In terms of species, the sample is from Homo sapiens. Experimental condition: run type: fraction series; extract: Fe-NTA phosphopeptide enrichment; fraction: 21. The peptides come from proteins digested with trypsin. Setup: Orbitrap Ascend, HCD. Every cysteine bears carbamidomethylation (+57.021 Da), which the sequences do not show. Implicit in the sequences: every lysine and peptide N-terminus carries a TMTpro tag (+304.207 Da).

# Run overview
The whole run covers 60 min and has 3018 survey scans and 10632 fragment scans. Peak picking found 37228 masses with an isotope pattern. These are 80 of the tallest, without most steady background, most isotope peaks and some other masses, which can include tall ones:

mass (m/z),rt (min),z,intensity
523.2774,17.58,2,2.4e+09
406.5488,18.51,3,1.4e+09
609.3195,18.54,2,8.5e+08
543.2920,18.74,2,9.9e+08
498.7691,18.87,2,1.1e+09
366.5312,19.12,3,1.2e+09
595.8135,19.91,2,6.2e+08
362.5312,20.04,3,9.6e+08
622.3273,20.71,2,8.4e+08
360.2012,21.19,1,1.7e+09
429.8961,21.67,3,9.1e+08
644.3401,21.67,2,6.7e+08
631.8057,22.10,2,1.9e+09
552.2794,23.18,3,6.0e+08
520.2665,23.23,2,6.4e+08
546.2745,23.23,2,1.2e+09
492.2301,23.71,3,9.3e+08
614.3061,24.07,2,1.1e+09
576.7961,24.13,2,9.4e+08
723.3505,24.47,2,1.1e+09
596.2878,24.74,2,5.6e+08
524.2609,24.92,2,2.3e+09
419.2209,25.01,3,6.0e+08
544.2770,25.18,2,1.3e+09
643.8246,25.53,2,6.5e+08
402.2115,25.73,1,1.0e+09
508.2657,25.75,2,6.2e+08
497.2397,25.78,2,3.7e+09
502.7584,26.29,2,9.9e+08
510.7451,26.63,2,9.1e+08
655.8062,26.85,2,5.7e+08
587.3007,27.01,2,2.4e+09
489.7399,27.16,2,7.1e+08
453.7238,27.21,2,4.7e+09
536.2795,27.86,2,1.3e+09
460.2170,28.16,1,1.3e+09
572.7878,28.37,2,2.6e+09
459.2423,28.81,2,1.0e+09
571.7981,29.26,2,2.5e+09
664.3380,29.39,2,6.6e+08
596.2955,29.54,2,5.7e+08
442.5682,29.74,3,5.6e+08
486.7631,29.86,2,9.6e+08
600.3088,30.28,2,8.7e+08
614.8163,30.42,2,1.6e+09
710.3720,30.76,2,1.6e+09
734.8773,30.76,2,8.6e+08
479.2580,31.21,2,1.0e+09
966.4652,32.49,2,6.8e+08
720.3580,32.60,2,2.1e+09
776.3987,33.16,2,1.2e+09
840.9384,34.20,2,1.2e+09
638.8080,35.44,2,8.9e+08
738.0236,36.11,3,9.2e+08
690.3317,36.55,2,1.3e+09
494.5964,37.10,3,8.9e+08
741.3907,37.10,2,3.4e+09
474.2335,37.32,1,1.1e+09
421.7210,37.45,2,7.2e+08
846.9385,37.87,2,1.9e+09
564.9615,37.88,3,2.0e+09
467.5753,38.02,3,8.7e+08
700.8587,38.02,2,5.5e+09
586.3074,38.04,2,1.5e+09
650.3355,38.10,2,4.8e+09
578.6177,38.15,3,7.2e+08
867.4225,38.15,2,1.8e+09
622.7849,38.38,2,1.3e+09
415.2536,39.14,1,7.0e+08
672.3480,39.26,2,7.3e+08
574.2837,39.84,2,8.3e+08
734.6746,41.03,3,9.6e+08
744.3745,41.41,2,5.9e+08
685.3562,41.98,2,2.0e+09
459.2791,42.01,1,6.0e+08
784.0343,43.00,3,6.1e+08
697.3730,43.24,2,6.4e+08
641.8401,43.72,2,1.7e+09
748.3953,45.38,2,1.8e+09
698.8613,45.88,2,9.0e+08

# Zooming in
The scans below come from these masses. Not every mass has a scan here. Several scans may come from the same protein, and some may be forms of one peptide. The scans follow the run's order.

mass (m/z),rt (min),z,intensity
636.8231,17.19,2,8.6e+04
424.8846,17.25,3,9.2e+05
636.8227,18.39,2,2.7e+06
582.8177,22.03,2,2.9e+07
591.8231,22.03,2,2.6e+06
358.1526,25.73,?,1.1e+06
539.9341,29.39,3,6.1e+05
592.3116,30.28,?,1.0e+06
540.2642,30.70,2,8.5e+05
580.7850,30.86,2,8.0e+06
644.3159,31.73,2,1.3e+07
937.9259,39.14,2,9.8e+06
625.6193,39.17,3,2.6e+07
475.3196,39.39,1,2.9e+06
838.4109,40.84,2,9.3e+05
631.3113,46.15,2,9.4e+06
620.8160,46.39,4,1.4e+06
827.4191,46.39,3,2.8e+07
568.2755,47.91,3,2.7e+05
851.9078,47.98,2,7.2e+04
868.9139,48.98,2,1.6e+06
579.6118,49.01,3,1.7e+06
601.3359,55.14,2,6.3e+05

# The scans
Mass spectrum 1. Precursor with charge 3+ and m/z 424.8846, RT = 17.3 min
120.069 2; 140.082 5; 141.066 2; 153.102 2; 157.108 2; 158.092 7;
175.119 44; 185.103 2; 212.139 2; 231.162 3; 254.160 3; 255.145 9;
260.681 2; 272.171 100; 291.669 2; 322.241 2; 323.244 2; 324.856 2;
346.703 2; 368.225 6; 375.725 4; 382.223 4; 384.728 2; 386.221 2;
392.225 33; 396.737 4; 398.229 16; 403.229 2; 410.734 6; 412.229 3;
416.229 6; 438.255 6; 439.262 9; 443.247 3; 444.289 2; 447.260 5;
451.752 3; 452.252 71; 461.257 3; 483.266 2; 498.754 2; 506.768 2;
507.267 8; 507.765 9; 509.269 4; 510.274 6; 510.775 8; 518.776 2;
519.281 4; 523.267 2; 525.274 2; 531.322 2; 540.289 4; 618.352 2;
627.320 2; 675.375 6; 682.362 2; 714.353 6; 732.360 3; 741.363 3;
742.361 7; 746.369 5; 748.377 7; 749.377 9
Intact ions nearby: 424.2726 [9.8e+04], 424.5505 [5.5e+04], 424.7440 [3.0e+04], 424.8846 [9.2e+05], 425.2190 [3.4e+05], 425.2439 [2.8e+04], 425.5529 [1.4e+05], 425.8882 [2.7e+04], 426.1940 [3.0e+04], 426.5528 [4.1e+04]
Peptide call: RSSGAGT(+79.97)PR
Confidence in the match: 99%
From: RNA-binding protein MEX3D (MEX3D, Q86XN8)
Assigned peaks:
120.069 2 n/a; 140.082 5 n/a; 141.066 2 n/a; 153.102 2 n/a; 157.108 2 y1-H2O; 158.092 7 y1-NH3;
175.119 44 y1; 185.103 2 n/a; 212.139 2 n/a; 231.162 3 b1^2+; 254.160 3 y2-H2O; 255.145 9 y2-NH3;
260.681 2 n/a; 272.171 100 y2; 291.669 2 n/a; 322.241 2 n/a; 323.244 2 n/a; 324.856 2 n/a;
346.703 2 b4^2+; 368.225 6 n/a; 375.725 4 n/a; 382.223 4 b5^2+; 384.728 2 n/a; 386.221 2 n/a;
392.225 33 p-H3PO4^3+; 396.737 4 n/a; 398.229 16 n/a; 403.229 2 n/a; 410.734 6 b6^2+; 412.229 3 y4-H3PO4;
416.229 6 n/a; 438.255 6 n/a; 439.262 9 n/a; 443.247 3 n/a; 444.289 2 n/a; 447.260 5 n/a;
451.752 3 n/a; 452.252 71 b7-H3PO4^2+; 461.257 3 n/a; 483.266 2 y5-H3PO4; 498.754 2 n/a; 506.768 2 n/a;
507.267 8 n/a; 507.765 9 n/a; 509.269 4 n/a; 510.274 6 n/a; 510.775 8 n/a; 518.776 2 n/a;
519.281 4 n/a; 523.267 2 n/a; 525.274 2 n/a; 531.322 2 b2-NH3; 540.289 4 y6-H3PO4; 618.352 2 b3-NH3;
627.320 2 y7-H3PO4; 675.375 6 b4-NH3; 682.362 2 n/a; 714.353 6 y8-H3PO4; 732.360 3 n/a; 741.363 3 n/a;
742.361 7 n/a; 746.369 5 n/a; 748.377 7 n/a; 749.377 9 n/a

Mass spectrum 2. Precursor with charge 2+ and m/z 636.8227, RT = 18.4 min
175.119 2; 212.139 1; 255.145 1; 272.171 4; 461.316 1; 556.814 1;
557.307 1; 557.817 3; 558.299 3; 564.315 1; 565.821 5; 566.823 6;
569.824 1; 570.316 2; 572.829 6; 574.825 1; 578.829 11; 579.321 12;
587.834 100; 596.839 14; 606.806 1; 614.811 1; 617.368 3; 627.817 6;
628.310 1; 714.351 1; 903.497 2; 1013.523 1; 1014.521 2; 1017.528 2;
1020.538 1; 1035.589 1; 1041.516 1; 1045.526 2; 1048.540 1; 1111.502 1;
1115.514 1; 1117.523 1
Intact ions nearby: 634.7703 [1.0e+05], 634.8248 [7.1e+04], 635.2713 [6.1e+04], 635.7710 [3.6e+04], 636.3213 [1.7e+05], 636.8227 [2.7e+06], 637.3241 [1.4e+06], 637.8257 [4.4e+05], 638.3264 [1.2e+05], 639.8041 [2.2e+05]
Peptide call: RS(+79.97)SGAGTPR
Confidence in the match: 75%
Competing matches: RSS(+79.97)GAGTPR (prob. 20%)
Positional isomers that this scan does not fully resolve.
From: RNA-binding protein MEX3D (MEX3D, Q86XN8)
Assigned peaks under the best match:
175.119 2 y1; 212.139 1 n/a; 255.145 1 y2-NH3; 272.171 4 y2; 461.316 1 b1; 556.814 1 n/a;
557.307 1 n/a; 557.817 3 n/a; 558.299 3 y6; 564.315 1 n/a; 565.821 5 n/a; 566.823 6 n/a;
569.824 1 n/a; 570.316 2 n/a; 572.829 6 n/a; 574.825 1 n/a; 578.829 11 n/a; 579.321 12 n/a;
587.834 100 p-H3PO4^2+; 596.839 14 n/a; 606.806 1 n/a; 614.811 1 n/a; 617.368 3 b3-H3PO4; 627.817 6 p-H2O^2+;
628.310 1 b2; 714.351 1 y8-H3PO4; 903.497 2 b7-H3PO4; 1013.523 1 n/a; 1014.521 2 n/a; 1017.528 2 n/a;
1020.538 1 n/a; 1035.589 1 n/a; 1041.516 1 n/a; 1045.526 2 n/a; 1048.540 1 n/a; 1111.502 1 n/a;
1115.514 1 n/a; 1117.523 1 n/a

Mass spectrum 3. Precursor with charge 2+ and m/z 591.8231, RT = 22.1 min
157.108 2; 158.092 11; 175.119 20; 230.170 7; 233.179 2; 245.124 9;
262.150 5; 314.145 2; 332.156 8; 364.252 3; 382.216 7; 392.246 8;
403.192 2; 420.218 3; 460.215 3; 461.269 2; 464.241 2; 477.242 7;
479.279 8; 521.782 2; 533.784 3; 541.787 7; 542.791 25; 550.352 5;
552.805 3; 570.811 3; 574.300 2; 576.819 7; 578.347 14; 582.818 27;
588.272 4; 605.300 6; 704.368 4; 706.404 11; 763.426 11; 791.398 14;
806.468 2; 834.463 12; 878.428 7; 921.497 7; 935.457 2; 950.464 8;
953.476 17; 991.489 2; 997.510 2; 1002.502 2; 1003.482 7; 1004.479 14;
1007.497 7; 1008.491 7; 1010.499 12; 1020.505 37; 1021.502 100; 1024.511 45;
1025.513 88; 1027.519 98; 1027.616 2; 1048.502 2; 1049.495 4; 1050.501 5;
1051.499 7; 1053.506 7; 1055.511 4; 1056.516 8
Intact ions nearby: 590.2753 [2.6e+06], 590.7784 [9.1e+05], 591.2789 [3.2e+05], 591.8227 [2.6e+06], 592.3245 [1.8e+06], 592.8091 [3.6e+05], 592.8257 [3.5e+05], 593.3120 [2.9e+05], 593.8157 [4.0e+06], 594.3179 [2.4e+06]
Peptide call: SSVQGASSR
Confidence in the match: 99%
From: BAG family molecular chaperone regulator 3 (BAG3, O95817)
Assigned peaks:
157.108 2 y1-H2O; 158.092 11 y1-NH3; 175.119 20 y1; 230.170 7 n/a; 233.179 2 n/a; 245.124 9 y2-NH3;
262.150 5 y2; 314.145 2 n/a; 332.156 8 y3-NH3; 364.252 3 a1; 382.216 7 n/a; 392.246 8 b1;
403.192 2 y4-NH3; 420.218 3 y4; 460.215 3 y5-NH3; 461.269 2 b2-H2O; 464.241 2 n/a; 477.242 7 y5;
479.279 8 b2; 521.782 2 n/a; 533.784 3 n/a; 541.787 7 n/a; 542.791 25 n/a; 550.352 5 a3;
552.805 3 n/a; 570.811 3 n/a; 574.300 2 n/a; 576.819 7 n/a; 578.347 14 b3; 582.818 27 p-H2O^2+;
588.272 4 y6-NH3; 605.300 6 y6; 704.368 4 y7; 706.404 11 b4; 763.426 11 b5; 791.398 14 y8;
806.468 2 a6; 834.463 12 b6; 878.428 7 n/a; 921.497 7 b7; 935.457 2 n/a; 950.464 8 n/a;
953.476 17 n/a; 991.489 2 n/a; 997.510 2 n/a; 1002.502 2 n/a; 1003.482 7 n/a; 1004.479 14 n/a;
1007.497 7 n/a; 1008.491 7 n/a; 1010.499 12 n/a; 1020.505 37 n/a; 1021.502 100 n/a; 1024.511 45 n/a;
1025.513 88 n/a; 1027.519 98 n/a; 1027.616 2 n/a; 1048.502 2 n/a; 1049.495 4 n/a; 1050.501 5 n/a;
1051.499 7 n/a; 1053.506 7 n/a; 1055.511 4 n/a; 1056.516 8 n/a

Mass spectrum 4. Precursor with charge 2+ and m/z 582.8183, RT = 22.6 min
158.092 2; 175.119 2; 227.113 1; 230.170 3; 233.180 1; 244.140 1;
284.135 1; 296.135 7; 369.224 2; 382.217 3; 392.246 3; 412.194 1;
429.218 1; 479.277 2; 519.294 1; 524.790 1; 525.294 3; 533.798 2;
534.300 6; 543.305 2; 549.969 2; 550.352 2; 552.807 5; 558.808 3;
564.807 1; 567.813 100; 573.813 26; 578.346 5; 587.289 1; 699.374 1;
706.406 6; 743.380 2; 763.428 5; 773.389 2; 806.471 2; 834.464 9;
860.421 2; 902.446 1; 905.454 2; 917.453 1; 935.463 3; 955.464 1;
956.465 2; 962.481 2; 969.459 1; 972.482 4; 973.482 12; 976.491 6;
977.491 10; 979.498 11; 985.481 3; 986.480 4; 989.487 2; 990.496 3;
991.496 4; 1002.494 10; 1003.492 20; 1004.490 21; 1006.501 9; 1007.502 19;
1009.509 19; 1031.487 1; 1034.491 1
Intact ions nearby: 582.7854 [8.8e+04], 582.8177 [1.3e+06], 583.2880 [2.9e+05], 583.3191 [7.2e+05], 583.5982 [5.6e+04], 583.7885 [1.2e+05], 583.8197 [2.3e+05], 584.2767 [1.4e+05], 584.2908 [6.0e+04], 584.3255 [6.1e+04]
Relative to scan 3, the neutral mass is about 18.01 Da lighter. The peaks in common include scan 3's b1, b2, b3, b4, b5, b6 and y1. Shifted by that mass: scan 3's y2 to 244.140, y6 to 587.289, y8 to 773.389.
Peptide call: SSVQGASS(-18.01)R
Confidence in the match: 90%
From: BAG family molecular chaperone regulator 3 (BAG3, O95817)
Assigned peaks:
158.092 2 y1-NH3; 175.119 2 y1; 227.113 1 y2-NH3; 230.170 3 n/a; 233.180 1 n/a; 244.140 1 y2;
284.135 1 n/a; 296.135 7 n/a; 369.224 2 n/a; 382.217 3 n/a; 392.246 3 b1; 412.194 1 n/a;
429.218 1 n/a; 479.277 2 b2; 519.294 1 n/a; 524.790 1 n/a; 525.294 3 n/a; 533.798 2 n/a;
534.300 6 n/a; 543.305 2 n/a; 549.969 2 n/a; 550.352 2 a3; 552.807 5 n/a; 558.808 3 n/a;
564.807 1 n/a; 567.813 100 n/a; 573.813 26 p-H2O^2+; 578.346 5 b3; 587.289 1 y6; 699.374 1 n/a;
706.406 6 b4; 743.380 2 n/a; 763.428 5 b5; 773.389 2 y8; 806.471 2 a6; 834.464 9 b6;
860.421 2 n/a; 902.446 1 n/a; 905.454 2 n/a; 917.453 1 n/a; 935.463 3 n/a; 955.464 1 n/a;
956.465 2 n/a; 962.481 2 n/a; 969.459 1 n/a; 972.482 4 n/a; 973.482 12 b8-NH3; 976.491 6 n/a;
977.491 10 n/a; 979.498 11 n/a; 985.481 3 n/a; 986.480 4 n/a; 989.487 2 n/a; 990.496 3 n/a;
991.496 4 n/a; 1002.494 10 n/a; 1003.492 20 n/a; 1004.490 21 n/a; 1006.501 9 n/a; 1007.502 19 n/a;
1009.509 19 n/a; 1031.487 1 n/a; 1034.491 1 n/a

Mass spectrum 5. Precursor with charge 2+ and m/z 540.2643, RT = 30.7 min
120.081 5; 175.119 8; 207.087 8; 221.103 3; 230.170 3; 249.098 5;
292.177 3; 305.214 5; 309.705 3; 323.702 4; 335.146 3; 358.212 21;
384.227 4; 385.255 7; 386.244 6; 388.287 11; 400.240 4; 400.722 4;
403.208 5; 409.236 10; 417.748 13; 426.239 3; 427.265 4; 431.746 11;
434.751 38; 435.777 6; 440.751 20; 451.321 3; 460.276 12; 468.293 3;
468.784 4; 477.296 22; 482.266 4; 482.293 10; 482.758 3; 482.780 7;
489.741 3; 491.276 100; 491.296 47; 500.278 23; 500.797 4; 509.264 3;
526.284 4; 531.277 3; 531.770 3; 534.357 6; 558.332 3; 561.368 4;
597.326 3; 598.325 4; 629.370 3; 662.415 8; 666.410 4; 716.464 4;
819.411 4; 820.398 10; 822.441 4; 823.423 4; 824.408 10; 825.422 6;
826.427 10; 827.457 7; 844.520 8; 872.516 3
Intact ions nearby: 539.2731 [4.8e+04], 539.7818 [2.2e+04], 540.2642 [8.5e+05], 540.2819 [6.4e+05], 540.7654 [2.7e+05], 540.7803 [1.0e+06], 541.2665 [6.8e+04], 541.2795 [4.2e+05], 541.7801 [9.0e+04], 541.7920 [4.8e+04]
Peptide call: no reliable match

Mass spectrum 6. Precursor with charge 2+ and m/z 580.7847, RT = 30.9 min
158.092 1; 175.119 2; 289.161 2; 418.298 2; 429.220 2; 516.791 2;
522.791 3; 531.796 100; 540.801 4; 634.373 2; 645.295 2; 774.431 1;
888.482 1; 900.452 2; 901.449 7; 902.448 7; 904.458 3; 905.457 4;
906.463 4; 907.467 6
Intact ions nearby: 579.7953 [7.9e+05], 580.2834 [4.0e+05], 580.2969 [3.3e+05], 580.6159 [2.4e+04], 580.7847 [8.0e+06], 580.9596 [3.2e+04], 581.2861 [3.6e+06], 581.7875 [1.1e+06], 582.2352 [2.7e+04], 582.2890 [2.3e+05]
Peptide call: LSEAS(+79.97)GGR
Confidence in the match: 98%
From: Zinc finger CCCH domain-containing protein 15 (ZC3H15, Q8WU90)
Assigned peaks:
158.092 1 y1-NH3; 175.119 2 y1; 289.161 2 y3; 418.298 2 b1; 429.220 2 y5-H3PO4; 516.791 2 n/a;
522.791 3 n/a; 531.796 100 p-H3PO4^2+; 540.801 4 n/a; 634.373 2 b3; 645.295 2 y7-H3PO4; 774.431 1 b5-H3PO4;
888.482 1 b7-H3PO4; 900.452 2 n/a; 901.449 7 n/a; 902.448 7 n/a; 904.458 3 n/a; 905.457 4 n/a;
906.463 4 n/a; 907.467 6 n/a

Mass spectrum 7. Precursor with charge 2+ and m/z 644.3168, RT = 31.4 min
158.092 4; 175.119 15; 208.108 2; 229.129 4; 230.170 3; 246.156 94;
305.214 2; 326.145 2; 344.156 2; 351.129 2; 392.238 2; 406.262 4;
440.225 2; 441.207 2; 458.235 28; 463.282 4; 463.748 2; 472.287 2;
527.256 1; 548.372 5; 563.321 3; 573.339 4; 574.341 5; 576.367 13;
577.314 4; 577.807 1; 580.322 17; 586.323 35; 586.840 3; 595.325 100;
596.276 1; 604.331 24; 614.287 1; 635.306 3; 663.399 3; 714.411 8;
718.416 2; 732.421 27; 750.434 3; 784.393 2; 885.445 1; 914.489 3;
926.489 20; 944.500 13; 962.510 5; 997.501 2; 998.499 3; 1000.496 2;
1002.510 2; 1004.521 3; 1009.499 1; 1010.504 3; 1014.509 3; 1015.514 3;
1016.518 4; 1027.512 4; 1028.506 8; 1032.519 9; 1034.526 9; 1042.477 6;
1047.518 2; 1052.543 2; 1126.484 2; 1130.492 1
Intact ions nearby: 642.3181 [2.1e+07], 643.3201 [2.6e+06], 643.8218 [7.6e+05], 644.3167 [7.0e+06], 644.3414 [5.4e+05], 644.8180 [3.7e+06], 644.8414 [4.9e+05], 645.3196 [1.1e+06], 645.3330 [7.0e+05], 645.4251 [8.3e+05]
Peptide call: TGLSS(+79.97)PDAR
Confidence in the match: 99%
From: Nuclear factor of activated T-cells, cytoplasmic 2 (NFATC2, Q13469)
Assigned peaks:
158.092 4 y1-NH3; 175.119 15 y1; 208.108 2 n/a; 229.129 4 y2-NH3; 230.170 3 n/a; 246.156 94 y2;
305.214 2 tag ion; 326.145 2 n/a; 344.156 2 y3-NH3; 351.129 2 n/a; 392.238 2 n/a; 406.262 4 b1;
440.225 2 y4-H2O; 441.207 2 y4-NH3; 458.235 28 y4; 463.282 4 b2; 463.748 2 n/a; 472.287 2 n/a;
527.256 1 y5-H3PO4; 548.372 5 a3; 563.321 3 n/a; 573.339 4 n/a; 574.341 5 n/a; 576.367 13 b3;
577.314 4 n/a; 577.807 1 n/a; 580.322 17 n/a; 586.323 35 n/a; 586.840 3 n/a; 595.325 100 p-H3PO4^2+;
596.276 1 n/a; 604.331 24 n/a; 614.287 1 y6-H3PO4; 635.306 3 p-H2O^2+; 663.399 3 b4; 714.411 8 n/a;
718.416 2 n/a; 732.421 27 b5-H3PO4; 750.434 3 n/a; 784.393 2 y8-H3PO4; 885.445 1 n/a; 914.489 3 n/a;
926.489 20 n/a; 944.500 13 b7-H3PO4; 962.510 5 n/a; 997.501 2 n/a; 998.499 3 n/a; 1000.496 2 n/a;
1002.510 2 n/a; 1004.521 3 n/a; 1009.499 1 n/a; 1010.504 3 n/a; 1014.509 3 n/a; 1015.514 3 n/a;
1016.518 4 n/a; 1027.512 4 n/a; 1028.506 8 n/a; 1032.519 9 n/a; 1034.526 9 n/a; 1042.477 6 b7;
1047.518 2 n/a; 1052.543 2 n/a; 1126.484 2 n/a; 1130.492 1 n/a

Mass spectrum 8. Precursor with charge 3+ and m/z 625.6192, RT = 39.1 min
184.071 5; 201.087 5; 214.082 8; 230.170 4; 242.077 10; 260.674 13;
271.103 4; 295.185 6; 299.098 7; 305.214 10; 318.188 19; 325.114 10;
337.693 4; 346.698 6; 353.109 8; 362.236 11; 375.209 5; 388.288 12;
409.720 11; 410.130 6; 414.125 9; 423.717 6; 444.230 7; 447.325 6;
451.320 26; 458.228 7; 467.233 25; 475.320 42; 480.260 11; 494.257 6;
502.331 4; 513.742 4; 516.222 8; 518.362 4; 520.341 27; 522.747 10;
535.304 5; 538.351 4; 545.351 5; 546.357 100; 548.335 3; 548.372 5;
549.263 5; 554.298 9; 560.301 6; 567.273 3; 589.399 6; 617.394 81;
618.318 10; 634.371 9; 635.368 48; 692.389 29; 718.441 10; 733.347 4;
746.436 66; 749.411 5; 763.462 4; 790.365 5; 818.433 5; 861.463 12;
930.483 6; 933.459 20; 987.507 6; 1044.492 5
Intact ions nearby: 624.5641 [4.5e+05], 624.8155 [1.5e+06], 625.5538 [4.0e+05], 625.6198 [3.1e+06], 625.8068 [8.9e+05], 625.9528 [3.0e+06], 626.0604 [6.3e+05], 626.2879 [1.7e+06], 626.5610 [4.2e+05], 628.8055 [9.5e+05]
Peptide call: GLAAEDS(+79.97)GGDS(+79.97)K
Confidence in the match: 99%
From: N-alpha-acetyltransferase 10 (NAA10, P41227)
Assigned peaks:
184.071 5 n/a; 201.087 5 int AE; 214.082 8 n/a; 230.170 4 n/a; 242.077 10 n/a; 260.674 13 y2-H3PO4^2+;
271.103 4 n/a; 295.185 6 n/a; 299.098 7 n/a; 305.214 10 tag ion; 318.188 19 y3-H3PO4^2+; 325.114 10 n/a;
337.693 4 n/a; 346.698 6 y4-H3PO4^2+; 353.109 8 n/a; 362.236 11 b1; 375.209 5 y5-H3PO4^2+; 388.288 12 n/a;
409.720 11 n/a; 410.130 6 n/a; 414.125 9 n/a; 423.717 6 n/a; 444.230 7 n/a; 447.325 6 a2;
451.320 26 y1; 458.228 7 n/a; 467.233 25 n/a; 475.320 42 b2; 480.260 11 n/a; 494.257 6 n/a;
502.331 4 n/a; 513.742 4 n/a; 516.222 8 y7-H3PO4^2+; 518.362 4 a3; 520.341 27 y2-H3PO4; 522.747 10 n/a;
535.304 5 n/a; 538.351 4 n/a; 545.351 5 n/a; 546.357 100 b3; 548.335 3 n/a; 548.372 5 n/a;
549.263 5 n/a; 554.298 9 n/a; 560.301 6 n/a; 567.273 3 n/a; 589.399 6 a4; 617.394 81 b4;
618.318 10 y2; 634.371 9 n/a; 635.368 48 y3-H3PO4; 692.389 29 y4-H3PO4; 718.441 10 a5; 733.347 4 y3;
746.436 66 b5; 749.411 5 y5-H3PO4; 763.462 4 n/a; 790.365 5 y4; 818.433 5 n/a; 861.463 12 b6;
930.483 6 b7-H3PO4; 933.459 20 n/a; 987.507 6 b8-H3PO4; 1044.492 5 n/a

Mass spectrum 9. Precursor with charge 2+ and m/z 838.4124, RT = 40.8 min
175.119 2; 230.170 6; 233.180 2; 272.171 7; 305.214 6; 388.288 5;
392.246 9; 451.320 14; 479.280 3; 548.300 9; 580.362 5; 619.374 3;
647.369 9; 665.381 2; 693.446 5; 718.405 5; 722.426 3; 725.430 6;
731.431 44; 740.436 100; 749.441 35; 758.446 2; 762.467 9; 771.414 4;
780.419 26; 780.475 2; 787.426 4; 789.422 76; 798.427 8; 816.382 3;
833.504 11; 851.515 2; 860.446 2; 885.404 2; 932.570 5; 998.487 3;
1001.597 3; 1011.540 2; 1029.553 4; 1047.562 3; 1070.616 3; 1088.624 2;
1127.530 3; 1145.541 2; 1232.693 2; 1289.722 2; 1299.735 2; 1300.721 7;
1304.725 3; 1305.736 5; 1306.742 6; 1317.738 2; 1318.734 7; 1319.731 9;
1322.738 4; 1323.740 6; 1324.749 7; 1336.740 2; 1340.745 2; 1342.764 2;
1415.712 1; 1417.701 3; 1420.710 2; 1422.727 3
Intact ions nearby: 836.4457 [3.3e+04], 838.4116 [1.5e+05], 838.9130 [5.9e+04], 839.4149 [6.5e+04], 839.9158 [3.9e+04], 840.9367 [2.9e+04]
Peptide call: SSS(+79.97)VAS(+79.97)LEK
Confidence in the match: 95%
From: Protein capicua homolog (CIC, Q96RK0)
Assigned peaks:
175.119 2 n/a; 230.170 6 n/a; 233.180 2 n/a; 272.171 7 n/a; 305.214 6 tag ion; 388.288 5 n/a;
392.246 9 b1; 451.320 14 y1; 479.280 3 b2; 548.300 9 b3-H3PO4; 580.362 5 y2; 619.374 3 n/a;
647.369 9 b4-H3PO4; 665.381 2 n/a; 693.446 5 y3; 718.405 5 b5-H3PO4; 722.426 3 n/a; 725.430 6 n/a;
731.431 44 n/a; 740.436 100 n/a; 749.441 35 n/a; 758.446 2 n/a; 762.467 9 y4-H3PO4; 771.414 4 n/a;
780.419 26 n/a; 780.475 2 n/a; 787.426 4 n/a; 789.422 76 p-H3PO4^2+; 798.427 8 n/a; 816.382 3 b5;
833.504 11 y5-H3PO4; 851.515 2 n/a; 860.446 2 y4; 885.404 2 b6-H3PO4; 932.570 5 y6-H3PO4; 998.487 3 b7-H3PO4;
1001.597 3 n/a; 1011.540 2 n/a; 1029.553 4 n/a; 1047.562 3 n/a; 1070.616 3 n/a; 1088.624 2 n/a;
1127.530 3 b8-H3PO4; 1145.541 2 n/a; 1232.693 2 n/a; 1289.722 2 n/a; 1299.735 2 n/a; 1300.721 7 n/a;
1304.725 3 n/a; 1305.736 5 n/a; 1306.742 6 n/a; 1317.738 2 n/a; 1318.734 7 n/a; 1319.731 9 n/a;
1322.738 4 n/a; 1323.740 6 n/a; 1324.749 7 n/a; 1336.740 2 n/a; 1340.745 2 n/a; 1342.764 2 n/a;
1415.712 1 n/a; 1417.701 3 n/a; 1420.710 2 n/a; 1422.727 3 n/a

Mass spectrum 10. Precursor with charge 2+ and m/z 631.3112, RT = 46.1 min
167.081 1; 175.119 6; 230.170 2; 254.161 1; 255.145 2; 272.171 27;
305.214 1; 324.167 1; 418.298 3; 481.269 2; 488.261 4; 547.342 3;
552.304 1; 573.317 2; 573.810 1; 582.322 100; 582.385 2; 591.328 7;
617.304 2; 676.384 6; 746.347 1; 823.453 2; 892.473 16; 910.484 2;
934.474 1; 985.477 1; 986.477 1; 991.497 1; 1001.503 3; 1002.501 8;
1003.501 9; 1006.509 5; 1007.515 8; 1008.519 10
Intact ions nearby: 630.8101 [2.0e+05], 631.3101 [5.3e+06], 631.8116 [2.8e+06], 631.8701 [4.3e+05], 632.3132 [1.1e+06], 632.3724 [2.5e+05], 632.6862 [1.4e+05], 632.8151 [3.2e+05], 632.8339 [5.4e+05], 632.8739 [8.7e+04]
Peptide call: LEEFS(+79.97)PR
Confidence in the match: 99%
From: Transcription factor 20 (TCF20, Q9UGU0) (or a close relative)
Assigned peaks:
167.081 1 n/a; 175.119 6 y1; 230.170 2 n/a; 254.161 1 y2-H2O; 255.145 2 y2-NH3; 272.171 27 y2;
305.214 1 tag ion; 324.167 1 n/a; 418.298 3 b1; 481.269 2 n/a; 488.261 4 y4-H3PO4; 547.342 3 b2;
552.304 1 n/a; 573.317 2 n/a; 573.810 1 n/a; 582.322 100 p-H3PO4^2+; 582.385 2 n/a; 591.328 7 n/a;
617.304 2 y5-H3PO4; 676.384 6 b3; 746.347 1 y6-H3PO4; 823.453 2 b4; 892.473 16 b5-H3PO4; 910.484 2 n/a;
934.474 1 n/a; 985.477 1 n/a; 986.477 1 n/a; 991.497 1 n/a; 1001.503 3 n/a; 1002.501 8 n/a;
1003.501 9 n/a; 1006.509 5 n/a; 1007.515 8 n/a; 1008.519 10 n/a

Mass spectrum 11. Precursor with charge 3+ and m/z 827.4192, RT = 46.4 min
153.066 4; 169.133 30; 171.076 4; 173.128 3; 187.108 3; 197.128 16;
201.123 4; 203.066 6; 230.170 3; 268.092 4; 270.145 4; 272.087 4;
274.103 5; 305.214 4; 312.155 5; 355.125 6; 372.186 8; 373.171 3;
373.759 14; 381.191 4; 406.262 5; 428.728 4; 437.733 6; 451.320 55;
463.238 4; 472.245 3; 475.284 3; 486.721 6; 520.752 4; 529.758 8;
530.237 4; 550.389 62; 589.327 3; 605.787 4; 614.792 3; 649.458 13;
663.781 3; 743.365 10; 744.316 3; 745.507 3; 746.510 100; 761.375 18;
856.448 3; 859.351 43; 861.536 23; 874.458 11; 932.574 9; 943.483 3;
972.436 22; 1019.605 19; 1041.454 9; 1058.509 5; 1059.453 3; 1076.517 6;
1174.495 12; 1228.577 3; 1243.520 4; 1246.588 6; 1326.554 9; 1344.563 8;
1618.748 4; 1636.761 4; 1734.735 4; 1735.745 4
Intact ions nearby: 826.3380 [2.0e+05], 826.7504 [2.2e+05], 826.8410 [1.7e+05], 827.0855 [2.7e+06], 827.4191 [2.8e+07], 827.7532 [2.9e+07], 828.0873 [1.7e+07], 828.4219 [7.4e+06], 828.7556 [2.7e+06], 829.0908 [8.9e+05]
Peptide call: TS(+79.97)NGDLSDSTVSADPVVK
Confidence in the match: 98%
From: WASH complex subunit 4 (WASHC4, Q2M389)
Assigned peaks:
153.066 4 n/a; 169.133 30 int PV-CO; 171.076 4 n/a; 173.128 3 int LS-CO; 187.108 3 int VS; 197.128 16 int PV;
201.123 4 int LS; 203.066 6 int SD; 230.170 3 n/a; 268.092 4 n/a; 270.145 4 n/a; 272.087 4 n/a;
274.103 5 int SAD; 305.214 4 tag ion; 312.155 5 int DPV; 355.125 6 n/a; 372.186 8 n/a; 373.171 3 int GDLS;
373.759 14 y4^2+; 381.191 4 n/a; 406.262 5 b1; 428.728 4 n/a; 437.733 6 n/a; 451.320 55 y1;
463.238 4 n/a; 472.245 3 n/a; 475.284 3 b2-H3PO4; 486.721 6 n/a; 520.752 4 n/a; 529.758 8 n/a;
530.237 4 n/a; 550.389 62 y2; 589.327 3 b3-H3PO4; 605.787 4 n/a; 614.792 3 n/a; 649.458 13 y3;
663.781 3 n/a; 743.365 10 n/a; 744.316 3 n/a; 745.507 3 n/a; 746.510 100 y4; 761.375 18 b5-H3PO4;
856.448 3 n/a; 859.351 43 b5; 861.536 23 y5; 874.458 11 b6-H3PO4; 932.574 9 y6; 943.483 3 n/a;
972.436 22 b6; 1019.605 19 y7; 1041.454 9 b7-H2O; 1058.509 5 n/a; 1059.453 3 n/a; 1076.517 6 b8-H3PO4;
1174.495 12 b8; 1228.577 3 n/a; 1243.520 4 b9-H2O; 1246.588 6 n/a; 1326.554 9 n/a; 1344.563 8 b10-H2O;
1618.748 4 n/a; 1636.761 4 b14-H3PO4; 1734.735 4 b14; 1735.745 4 b14 iso1

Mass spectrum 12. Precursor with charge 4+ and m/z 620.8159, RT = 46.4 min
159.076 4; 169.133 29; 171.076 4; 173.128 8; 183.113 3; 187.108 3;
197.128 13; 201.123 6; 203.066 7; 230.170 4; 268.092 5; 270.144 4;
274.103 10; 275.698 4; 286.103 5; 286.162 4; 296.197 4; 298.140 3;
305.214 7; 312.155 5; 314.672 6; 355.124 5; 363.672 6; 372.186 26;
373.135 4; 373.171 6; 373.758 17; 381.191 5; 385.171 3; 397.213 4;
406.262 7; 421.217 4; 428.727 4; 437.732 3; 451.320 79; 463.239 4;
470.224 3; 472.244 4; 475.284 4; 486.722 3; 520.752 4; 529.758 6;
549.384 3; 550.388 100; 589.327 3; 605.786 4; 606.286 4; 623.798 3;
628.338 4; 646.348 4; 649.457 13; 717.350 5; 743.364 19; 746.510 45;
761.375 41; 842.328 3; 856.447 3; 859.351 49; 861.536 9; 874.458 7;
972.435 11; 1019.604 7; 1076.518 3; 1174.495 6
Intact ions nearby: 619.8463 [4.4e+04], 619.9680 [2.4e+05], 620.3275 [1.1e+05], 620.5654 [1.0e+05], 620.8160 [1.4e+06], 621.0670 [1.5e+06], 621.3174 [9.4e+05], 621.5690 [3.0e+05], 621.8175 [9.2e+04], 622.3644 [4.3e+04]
The same neutral mass as scan 11, in a different charge state and at about the same time. The peaks in common include that scan's b8, y1, y2, y3, y4, y4^2+, y5 and y7.
Peptide call: TS(+79.97)NGDLSDSTVSADPVVK
Confidence in the match: 98%
From: WASH complex subunit 4 (WASHC4, Q2M389)
Assigned peaks:
159.076 4 int SA; 169.133 29 int PV-CO; 171.076 4 n/a; 173.128 8 int LS-CO; 183.113 3 int LS-H2O; 187.108 3 int VS;
197.128 13 int PV; 201.123 6 int LS; 203.066 7 int SD; 230.170 4 n/a; 268.092 5 n/a; 270.144 4 n/a;
274.103 10 int SAD; 275.698 4 y2^2+; 286.103 5 n/a; 286.162 4 n/a; 296.197 4 int PVV; 298.140 3 n/a;
305.214 7 tag ion; 312.155 5 int DPV; 314.672 6 n/a; 355.124 5 n/a; 363.672 6 n/a; 372.186 26 n/a;
373.135 4 n/a; 373.171 6 int GDLS; 373.758 17 y4^2+; 381.191 5 n/a; 385.171 3 n/a; 397.213 4 n/a;
406.262 7 b1; 421.217 4 n/a; 428.727 4 n/a; 437.732 3 n/a; 451.320 79 y1; 463.239 4 n/a;
470.224 3 n/a; 472.244 4 n/a; 475.284 4 b2-H3PO4; 486.722 3 n/a; 520.752 4 n/a; 529.758 6 n/a;
549.384 3 n/a; 550.388 100 y2; 589.327 3 b3-H3PO4; 605.786 4 n/a; 606.286 4 n/a; 623.798 3 n/a;
628.338 4 n/a; 646.348 4 b4-H3PO4; 649.457 13 y3; 717.350 5 n/a; 743.364 19 n/a; 746.510 45 y4;
761.375 41 b5-H3PO4; 842.328 3 b5-NH3; 856.447 3 n/a; 859.351 49 b5; 861.536 9 y5; 874.458 7 b6-H3PO4;
972.435 11 b6; 1019.604 7 y7; 1076.518 3 b8-H3PO4; 1174.495 6 b8

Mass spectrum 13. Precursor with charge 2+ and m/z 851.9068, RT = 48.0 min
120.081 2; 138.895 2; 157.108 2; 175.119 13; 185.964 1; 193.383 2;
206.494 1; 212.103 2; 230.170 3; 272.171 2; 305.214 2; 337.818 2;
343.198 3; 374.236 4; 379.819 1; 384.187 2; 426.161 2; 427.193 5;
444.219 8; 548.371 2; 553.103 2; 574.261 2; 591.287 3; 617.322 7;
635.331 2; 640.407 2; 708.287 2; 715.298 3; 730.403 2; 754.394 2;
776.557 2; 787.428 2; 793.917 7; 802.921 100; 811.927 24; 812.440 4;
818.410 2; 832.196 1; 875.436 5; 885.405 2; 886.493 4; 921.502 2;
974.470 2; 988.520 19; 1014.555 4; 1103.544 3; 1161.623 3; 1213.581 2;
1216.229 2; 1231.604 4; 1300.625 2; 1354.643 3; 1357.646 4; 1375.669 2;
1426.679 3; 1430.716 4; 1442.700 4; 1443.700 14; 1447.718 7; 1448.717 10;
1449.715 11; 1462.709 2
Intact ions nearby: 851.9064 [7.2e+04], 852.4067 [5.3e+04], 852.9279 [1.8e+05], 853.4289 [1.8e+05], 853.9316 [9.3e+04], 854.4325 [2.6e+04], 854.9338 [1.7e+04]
Peptide call: S(+79.97)QDLGVQFPGDR
Confidence in the match: 99%
From: Protein capicua homolog (CIC, Q96RK0)
Assigned peaks:
120.081 2 imm F; 138.895 2 n/a; 157.108 2 y1-H2O; 175.119 13 y1; 185.964 1 n/a; 193.383 2 n/a;
206.494 1 n/a; 212.103 2 n/a; 230.170 3 n/a; 272.171 2 n/a; 305.214 2 tag ion; 337.818 2 n/a;
343.198 3 n/a; 374.236 4 n/a; 379.819 1 n/a; 384.187 2 n/a; 426.161 2 n/a; 427.193 5 y4-NH3;
444.219 8 y4; 548.371 2 n/a; 553.103 2 n/a; 574.261 2 y5-NH3; 591.287 3 y5; 617.322 7 b3-H3PO4;
635.331 2 n/a; 640.407 2 n/a; 708.287 2 n/a; 715.298 3 b3; 730.403 2 b4-H3PO4; 754.394 2 n/a;
776.557 2 n/a; 787.428 2 b5-H3PO4; 793.917 7 n/a; 802.921 100 p-H3PO4^2+; 811.927 24 n/a; 812.440 4 n/a;
818.410 2 y7; 832.196 1 n/a; 875.436 5 y8; 885.405 2 b5; 886.493 4 b6-H3PO4; 921.502 2 n/a;
974.470 2 n/a; 988.520 19 y9; 1014.555 4 b7-H3PO4; 1103.544 3 y10; 1161.623 3 b8-H3PO4; 1213.581 2 n/a;
1216.229 2 n/a; 1231.604 4 y11; 1300.625 2 n/a; 1354.643 3 n/a; 1357.646 4 n/a; 1375.669 2 n/a;
1426.679 3 n/a; 1430.716 4 b11-H3PO4; 1442.700 4 n/a; 1443.700 14 n/a; 1447.718 7 n/a; 1448.717 10 n/a;
1449.715 11 n/a; 1462.709 2 n/a

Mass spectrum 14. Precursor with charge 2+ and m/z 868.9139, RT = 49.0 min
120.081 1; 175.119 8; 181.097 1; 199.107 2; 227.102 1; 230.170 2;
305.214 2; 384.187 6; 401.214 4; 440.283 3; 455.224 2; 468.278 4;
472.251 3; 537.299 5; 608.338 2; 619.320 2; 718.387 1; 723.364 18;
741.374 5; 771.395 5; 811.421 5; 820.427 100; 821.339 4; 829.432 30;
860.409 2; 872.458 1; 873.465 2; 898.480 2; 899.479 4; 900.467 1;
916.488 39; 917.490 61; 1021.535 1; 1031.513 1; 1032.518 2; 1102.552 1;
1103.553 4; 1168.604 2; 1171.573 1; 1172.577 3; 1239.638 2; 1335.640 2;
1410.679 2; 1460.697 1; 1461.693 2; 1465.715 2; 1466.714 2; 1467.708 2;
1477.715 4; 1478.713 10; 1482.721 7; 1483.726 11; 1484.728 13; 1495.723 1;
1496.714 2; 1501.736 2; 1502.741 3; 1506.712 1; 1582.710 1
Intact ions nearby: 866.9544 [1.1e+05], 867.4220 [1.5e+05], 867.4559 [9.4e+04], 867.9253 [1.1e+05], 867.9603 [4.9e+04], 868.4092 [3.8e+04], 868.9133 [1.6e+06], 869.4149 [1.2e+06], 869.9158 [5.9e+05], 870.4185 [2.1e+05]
Peptide call: YS(+79.97)ADPTVFAPER
Confidence in the match: 99%
From: Receptor tyrosine-protein kinase erbB-4 (ERBB4, Q15303)
Assigned peaks:
120.081 1 imm F; 175.119 8 y1; 181.097 1 int PT-H2O; 199.107 2 int PT; 227.102 1 int PE; 230.170 2 n/a;
305.214 2 tag ion; 384.187 6 y3-NH3; 401.214 4 y3; 440.283 3 a1; 455.224 2 y4-NH3; 468.278 4 b1;
472.251 3 y4; 537.299 5 b2-H3PO4; 608.338 2 b3-H3PO4; 619.320 2 y5; 718.387 1 y6; 723.364 18 b4-H3PO4;
741.374 5 n/a; 771.395 5 n/a; 811.421 5 n/a; 820.427 100 n/a; 821.339 4 b4; 829.432 30 n/a;
860.409 2 n/a; 872.458 1 n/a; 873.465 2 n/a; 898.480 2 y8-H2O; 899.479 4 n/a; 900.467 1 n/a;
916.488 39 y8; 917.490 61 n/a; 1021.535 1 n/a; 1031.513 1 y9; 1032.518 2 n/a; 1102.552 1 y10;
1103.553 4 n/a; 1168.604 2 n/a; 1171.573 1 y11-H3PO4; 1172.577 3 n/a; 1239.638 2 n/a; 1335.640 2 n/a;
1410.679 2 n/a; 1460.697 1 n/a; 1461.693 2 n/a; 1465.715 2 n/a; 1466.714 2 n/a; 1467.708 2 n/a;
1477.715 4 n/a; 1478.713 10 n/a; 1482.721 7 n/a; 1483.726 11 n/a; 1484.728 13 n/a; 1495.723 1 n/a;
1496.714 2 n/a; 1501.736 2 n/a; 1502.741 3 n/a; 1506.712 1 n/a; 1582.710 1 n/a

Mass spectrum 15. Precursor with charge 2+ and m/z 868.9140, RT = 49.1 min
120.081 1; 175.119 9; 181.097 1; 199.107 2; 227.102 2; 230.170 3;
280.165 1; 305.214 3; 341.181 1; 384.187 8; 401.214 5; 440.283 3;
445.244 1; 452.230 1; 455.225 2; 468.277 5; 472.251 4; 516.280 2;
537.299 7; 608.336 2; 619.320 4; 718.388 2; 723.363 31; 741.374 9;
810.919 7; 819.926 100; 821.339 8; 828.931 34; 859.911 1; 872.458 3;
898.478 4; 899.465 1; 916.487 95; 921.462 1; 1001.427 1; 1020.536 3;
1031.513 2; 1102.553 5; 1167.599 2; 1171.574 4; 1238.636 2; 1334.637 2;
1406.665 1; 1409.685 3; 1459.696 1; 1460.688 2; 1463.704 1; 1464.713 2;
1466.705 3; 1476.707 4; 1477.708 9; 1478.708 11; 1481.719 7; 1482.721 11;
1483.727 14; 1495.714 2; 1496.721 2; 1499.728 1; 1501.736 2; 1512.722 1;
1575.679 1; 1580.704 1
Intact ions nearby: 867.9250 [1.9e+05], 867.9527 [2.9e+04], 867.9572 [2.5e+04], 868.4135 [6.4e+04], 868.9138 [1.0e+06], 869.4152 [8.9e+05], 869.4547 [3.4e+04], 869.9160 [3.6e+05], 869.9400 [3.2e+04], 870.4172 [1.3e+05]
The same precursor as scan 14 and at about the same time. The peaks in common include that scan's y1, y3, y4, y5, y6, y8, y9 and y10.
Peptide call: YS(+79.97)ADPTVFAPER
Confidence in the match: 99%
From: Receptor tyrosine-protein kinase erbB-4 (ERBB4, Q15303)
Assigned peaks:
120.081 1 imm F; 175.119 9 y1; 181.097 1 int PT-H2O; 199.107 2 int PT; 227.102 2 int PE; 230.170 3 n/a;
280.165 1 n/a; 305.214 3 tag ion; 341.181 1 n/a; 384.187 8 y3-NH3; 401.214 5 y3; 440.283 3 a1;
445.244 1 int PTVF; 452.230 1 n/a; 455.225 2 y4-NH3; 468.277 5 b1; 472.251 4 y4; 516.280 2 int PTVFA;
537.299 7 b2-H3PO4; 608.336 2 b3-H3PO4; 619.320 4 y5; 718.388 2 y6; 723.363 31 b4-H3PO4; 741.374 9 n/a;
810.919 7 n/a; 819.926 100 p-H3PO4^2+; 821.339 8 b4; 828.931 34 n/a; 859.911 1 p-H2O^2+; 872.458 3 n/a;
898.478 4 y8-H2O; 899.465 1 y8-NH3; 916.487 95 y8; 921.462 1 b6-H3PO4; 1001.427 1 b6-H2O; 1020.536 3 b7-H3PO4;
1031.513 2 y9; 1102.553 5 y10; 1167.599 2 b8-H3PO4; 1171.574 4 y11-H3PO4; 1238.636 2 b9-H3PO4; 1334.637 2 n/a;
1406.665 1 n/a; 1409.685 3 n/a; 1459.696 1 n/a; 1460.688 2 n/a; 1463.704 1 n/a; 1464.713 2 n/a;
1466.705 3 n/a; 1476.707 4 n/a; 1477.708 9 n/a; 1478.708 11 n/a; 1481.719 7 n/a; 1482.721 11 n/a;
1483.727 14 n/a; 1495.714 2 n/a; 1496.721 2 n/a; 1499.728 1 n/a; 1501.736 2 n/a; 1512.722 1 n/a;
1575.679 1 n/a; 1580.704 1 n/a

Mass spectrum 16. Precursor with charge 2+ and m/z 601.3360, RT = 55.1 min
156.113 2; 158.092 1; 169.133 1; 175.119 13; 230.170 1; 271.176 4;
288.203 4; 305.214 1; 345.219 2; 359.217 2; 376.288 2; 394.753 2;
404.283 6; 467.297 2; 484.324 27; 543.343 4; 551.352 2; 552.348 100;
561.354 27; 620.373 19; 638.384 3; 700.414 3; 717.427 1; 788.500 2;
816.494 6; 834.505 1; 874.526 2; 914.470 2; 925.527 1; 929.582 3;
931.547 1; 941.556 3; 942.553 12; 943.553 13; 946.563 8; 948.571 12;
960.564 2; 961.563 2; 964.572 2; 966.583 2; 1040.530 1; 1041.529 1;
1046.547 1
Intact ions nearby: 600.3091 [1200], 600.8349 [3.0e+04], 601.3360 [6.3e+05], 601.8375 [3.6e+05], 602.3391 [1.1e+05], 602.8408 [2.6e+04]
Peptide call: VFS(+79.97)PVIR
Confidence in the match: 99%
From: Protein capicua homolog (CIC, Q96RK0)
Assigned peaks:
156.113 2 n/a; 158.092 1 y1-NH3; 169.133 1 n/a; 175.119 13 y1; 230.170 1 n/a; 271.176 4 y2-NH3;
288.203 4 y2; 305.214 1 tag ion; 345.219 2 n/a; 359.217 2 n/a; 376.288 2 a1; 394.753 2 n/a;
404.283 6 b1; 467.297 2 y4-NH3; 484.324 27 y4; 543.343 4 n/a; 551.352 2 b2; 552.348 100 p-H3PO4^2+;
561.354 27 n/a; 620.373 19 b3-H3PO4; 638.384 3 n/a; 700.414 3 y6-H3PO4; 717.427 1 b4-H3PO4; 788.500 2 n/a;
816.494 6 b5-H3PO4; 834.505 1 n/a; 874.526 2 n/a; 914.470 2 b5; 925.527 1 n/a; 929.582 3 b6-H3PO4;
931.547 1 n/a; 941.556 3 n/a; 942.553 12 n/a; 943.553 13 n/a; 946.563 8 n/a; 948.571 12 n/a;
960.564 2 n/a; 961.563 2 n/a; 964.572 2 n/a; 966.583 2 n/a; 1040.530 1 n/a; 1041.529 1 n/a;
1046.547 1 n/a

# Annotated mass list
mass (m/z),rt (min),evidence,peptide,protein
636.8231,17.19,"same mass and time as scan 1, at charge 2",RSSGAGT(+79.97)PR,MEX3D
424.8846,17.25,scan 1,RSSGAGT(+79.97)PR,MEX3D
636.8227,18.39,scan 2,RS(+79.97)SGAGTPR (site uncertain),MEX3D
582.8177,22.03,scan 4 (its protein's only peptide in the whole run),SSVQGASS(-18.01)R,BAG3 (rests on one peptide)
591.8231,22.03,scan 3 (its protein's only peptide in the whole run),SSVQGASSR,BAG3 (rests on one peptide)
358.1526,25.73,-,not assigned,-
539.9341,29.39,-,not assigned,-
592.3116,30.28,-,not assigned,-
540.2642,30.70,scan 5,not assigned,-
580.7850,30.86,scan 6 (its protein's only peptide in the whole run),LSEAS(+79.97)GGR,ZC3H15 (rests on one peptide)
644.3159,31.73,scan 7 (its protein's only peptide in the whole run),TGLSS(+79.97)PDAR,NFATC2 (rests on one peptide)
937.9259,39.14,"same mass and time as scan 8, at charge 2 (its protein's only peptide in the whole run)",GLAAEDS(+79.97)GGDS(+79.97)K,NAA10 (rests on one peptide)
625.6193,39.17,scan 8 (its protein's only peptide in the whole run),GLAAEDS(+79.97)GGDS(+79.97)K,NAA10 (rests on one peptide)
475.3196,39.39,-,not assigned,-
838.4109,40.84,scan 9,SSS(+79.97)VAS(+79.97)LEK,CIC
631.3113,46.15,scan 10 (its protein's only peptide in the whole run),LEEFS(+79.97)PR,TCF20 (or a close relative) (rests on one peptide)
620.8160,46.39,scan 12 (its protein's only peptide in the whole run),TS(+79.97)NGDLSDSTVSADPVVK,WASHC4 (rests on one peptide)
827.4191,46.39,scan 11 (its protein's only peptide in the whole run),TS(+79.97)NGDLSDSTVSADPVVK,WASHC4 (rests on one peptide)
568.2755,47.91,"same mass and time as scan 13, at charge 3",S(+79.97)QDLGVQFPGDR,CIC
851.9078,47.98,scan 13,S(+79.97)QDLGVQFPGDR,CIC
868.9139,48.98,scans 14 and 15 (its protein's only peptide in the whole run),YS(+79.97)ADPTVFAPER,ERBB4 (rests on one peptide)
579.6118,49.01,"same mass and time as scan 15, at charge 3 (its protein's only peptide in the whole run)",YS(+79.97)ADPTVFAPER,ERBB4 (rests on one peptide)
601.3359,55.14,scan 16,VFS(+79.97)PVIR,CIC

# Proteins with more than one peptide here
- Scans 9, 13 and 16: 3 peptides of Protein capicua homolog (CIC, Q96RK0). These scans cover residues 227-238, 454-462 and 1403-1409 of its 2517 residues.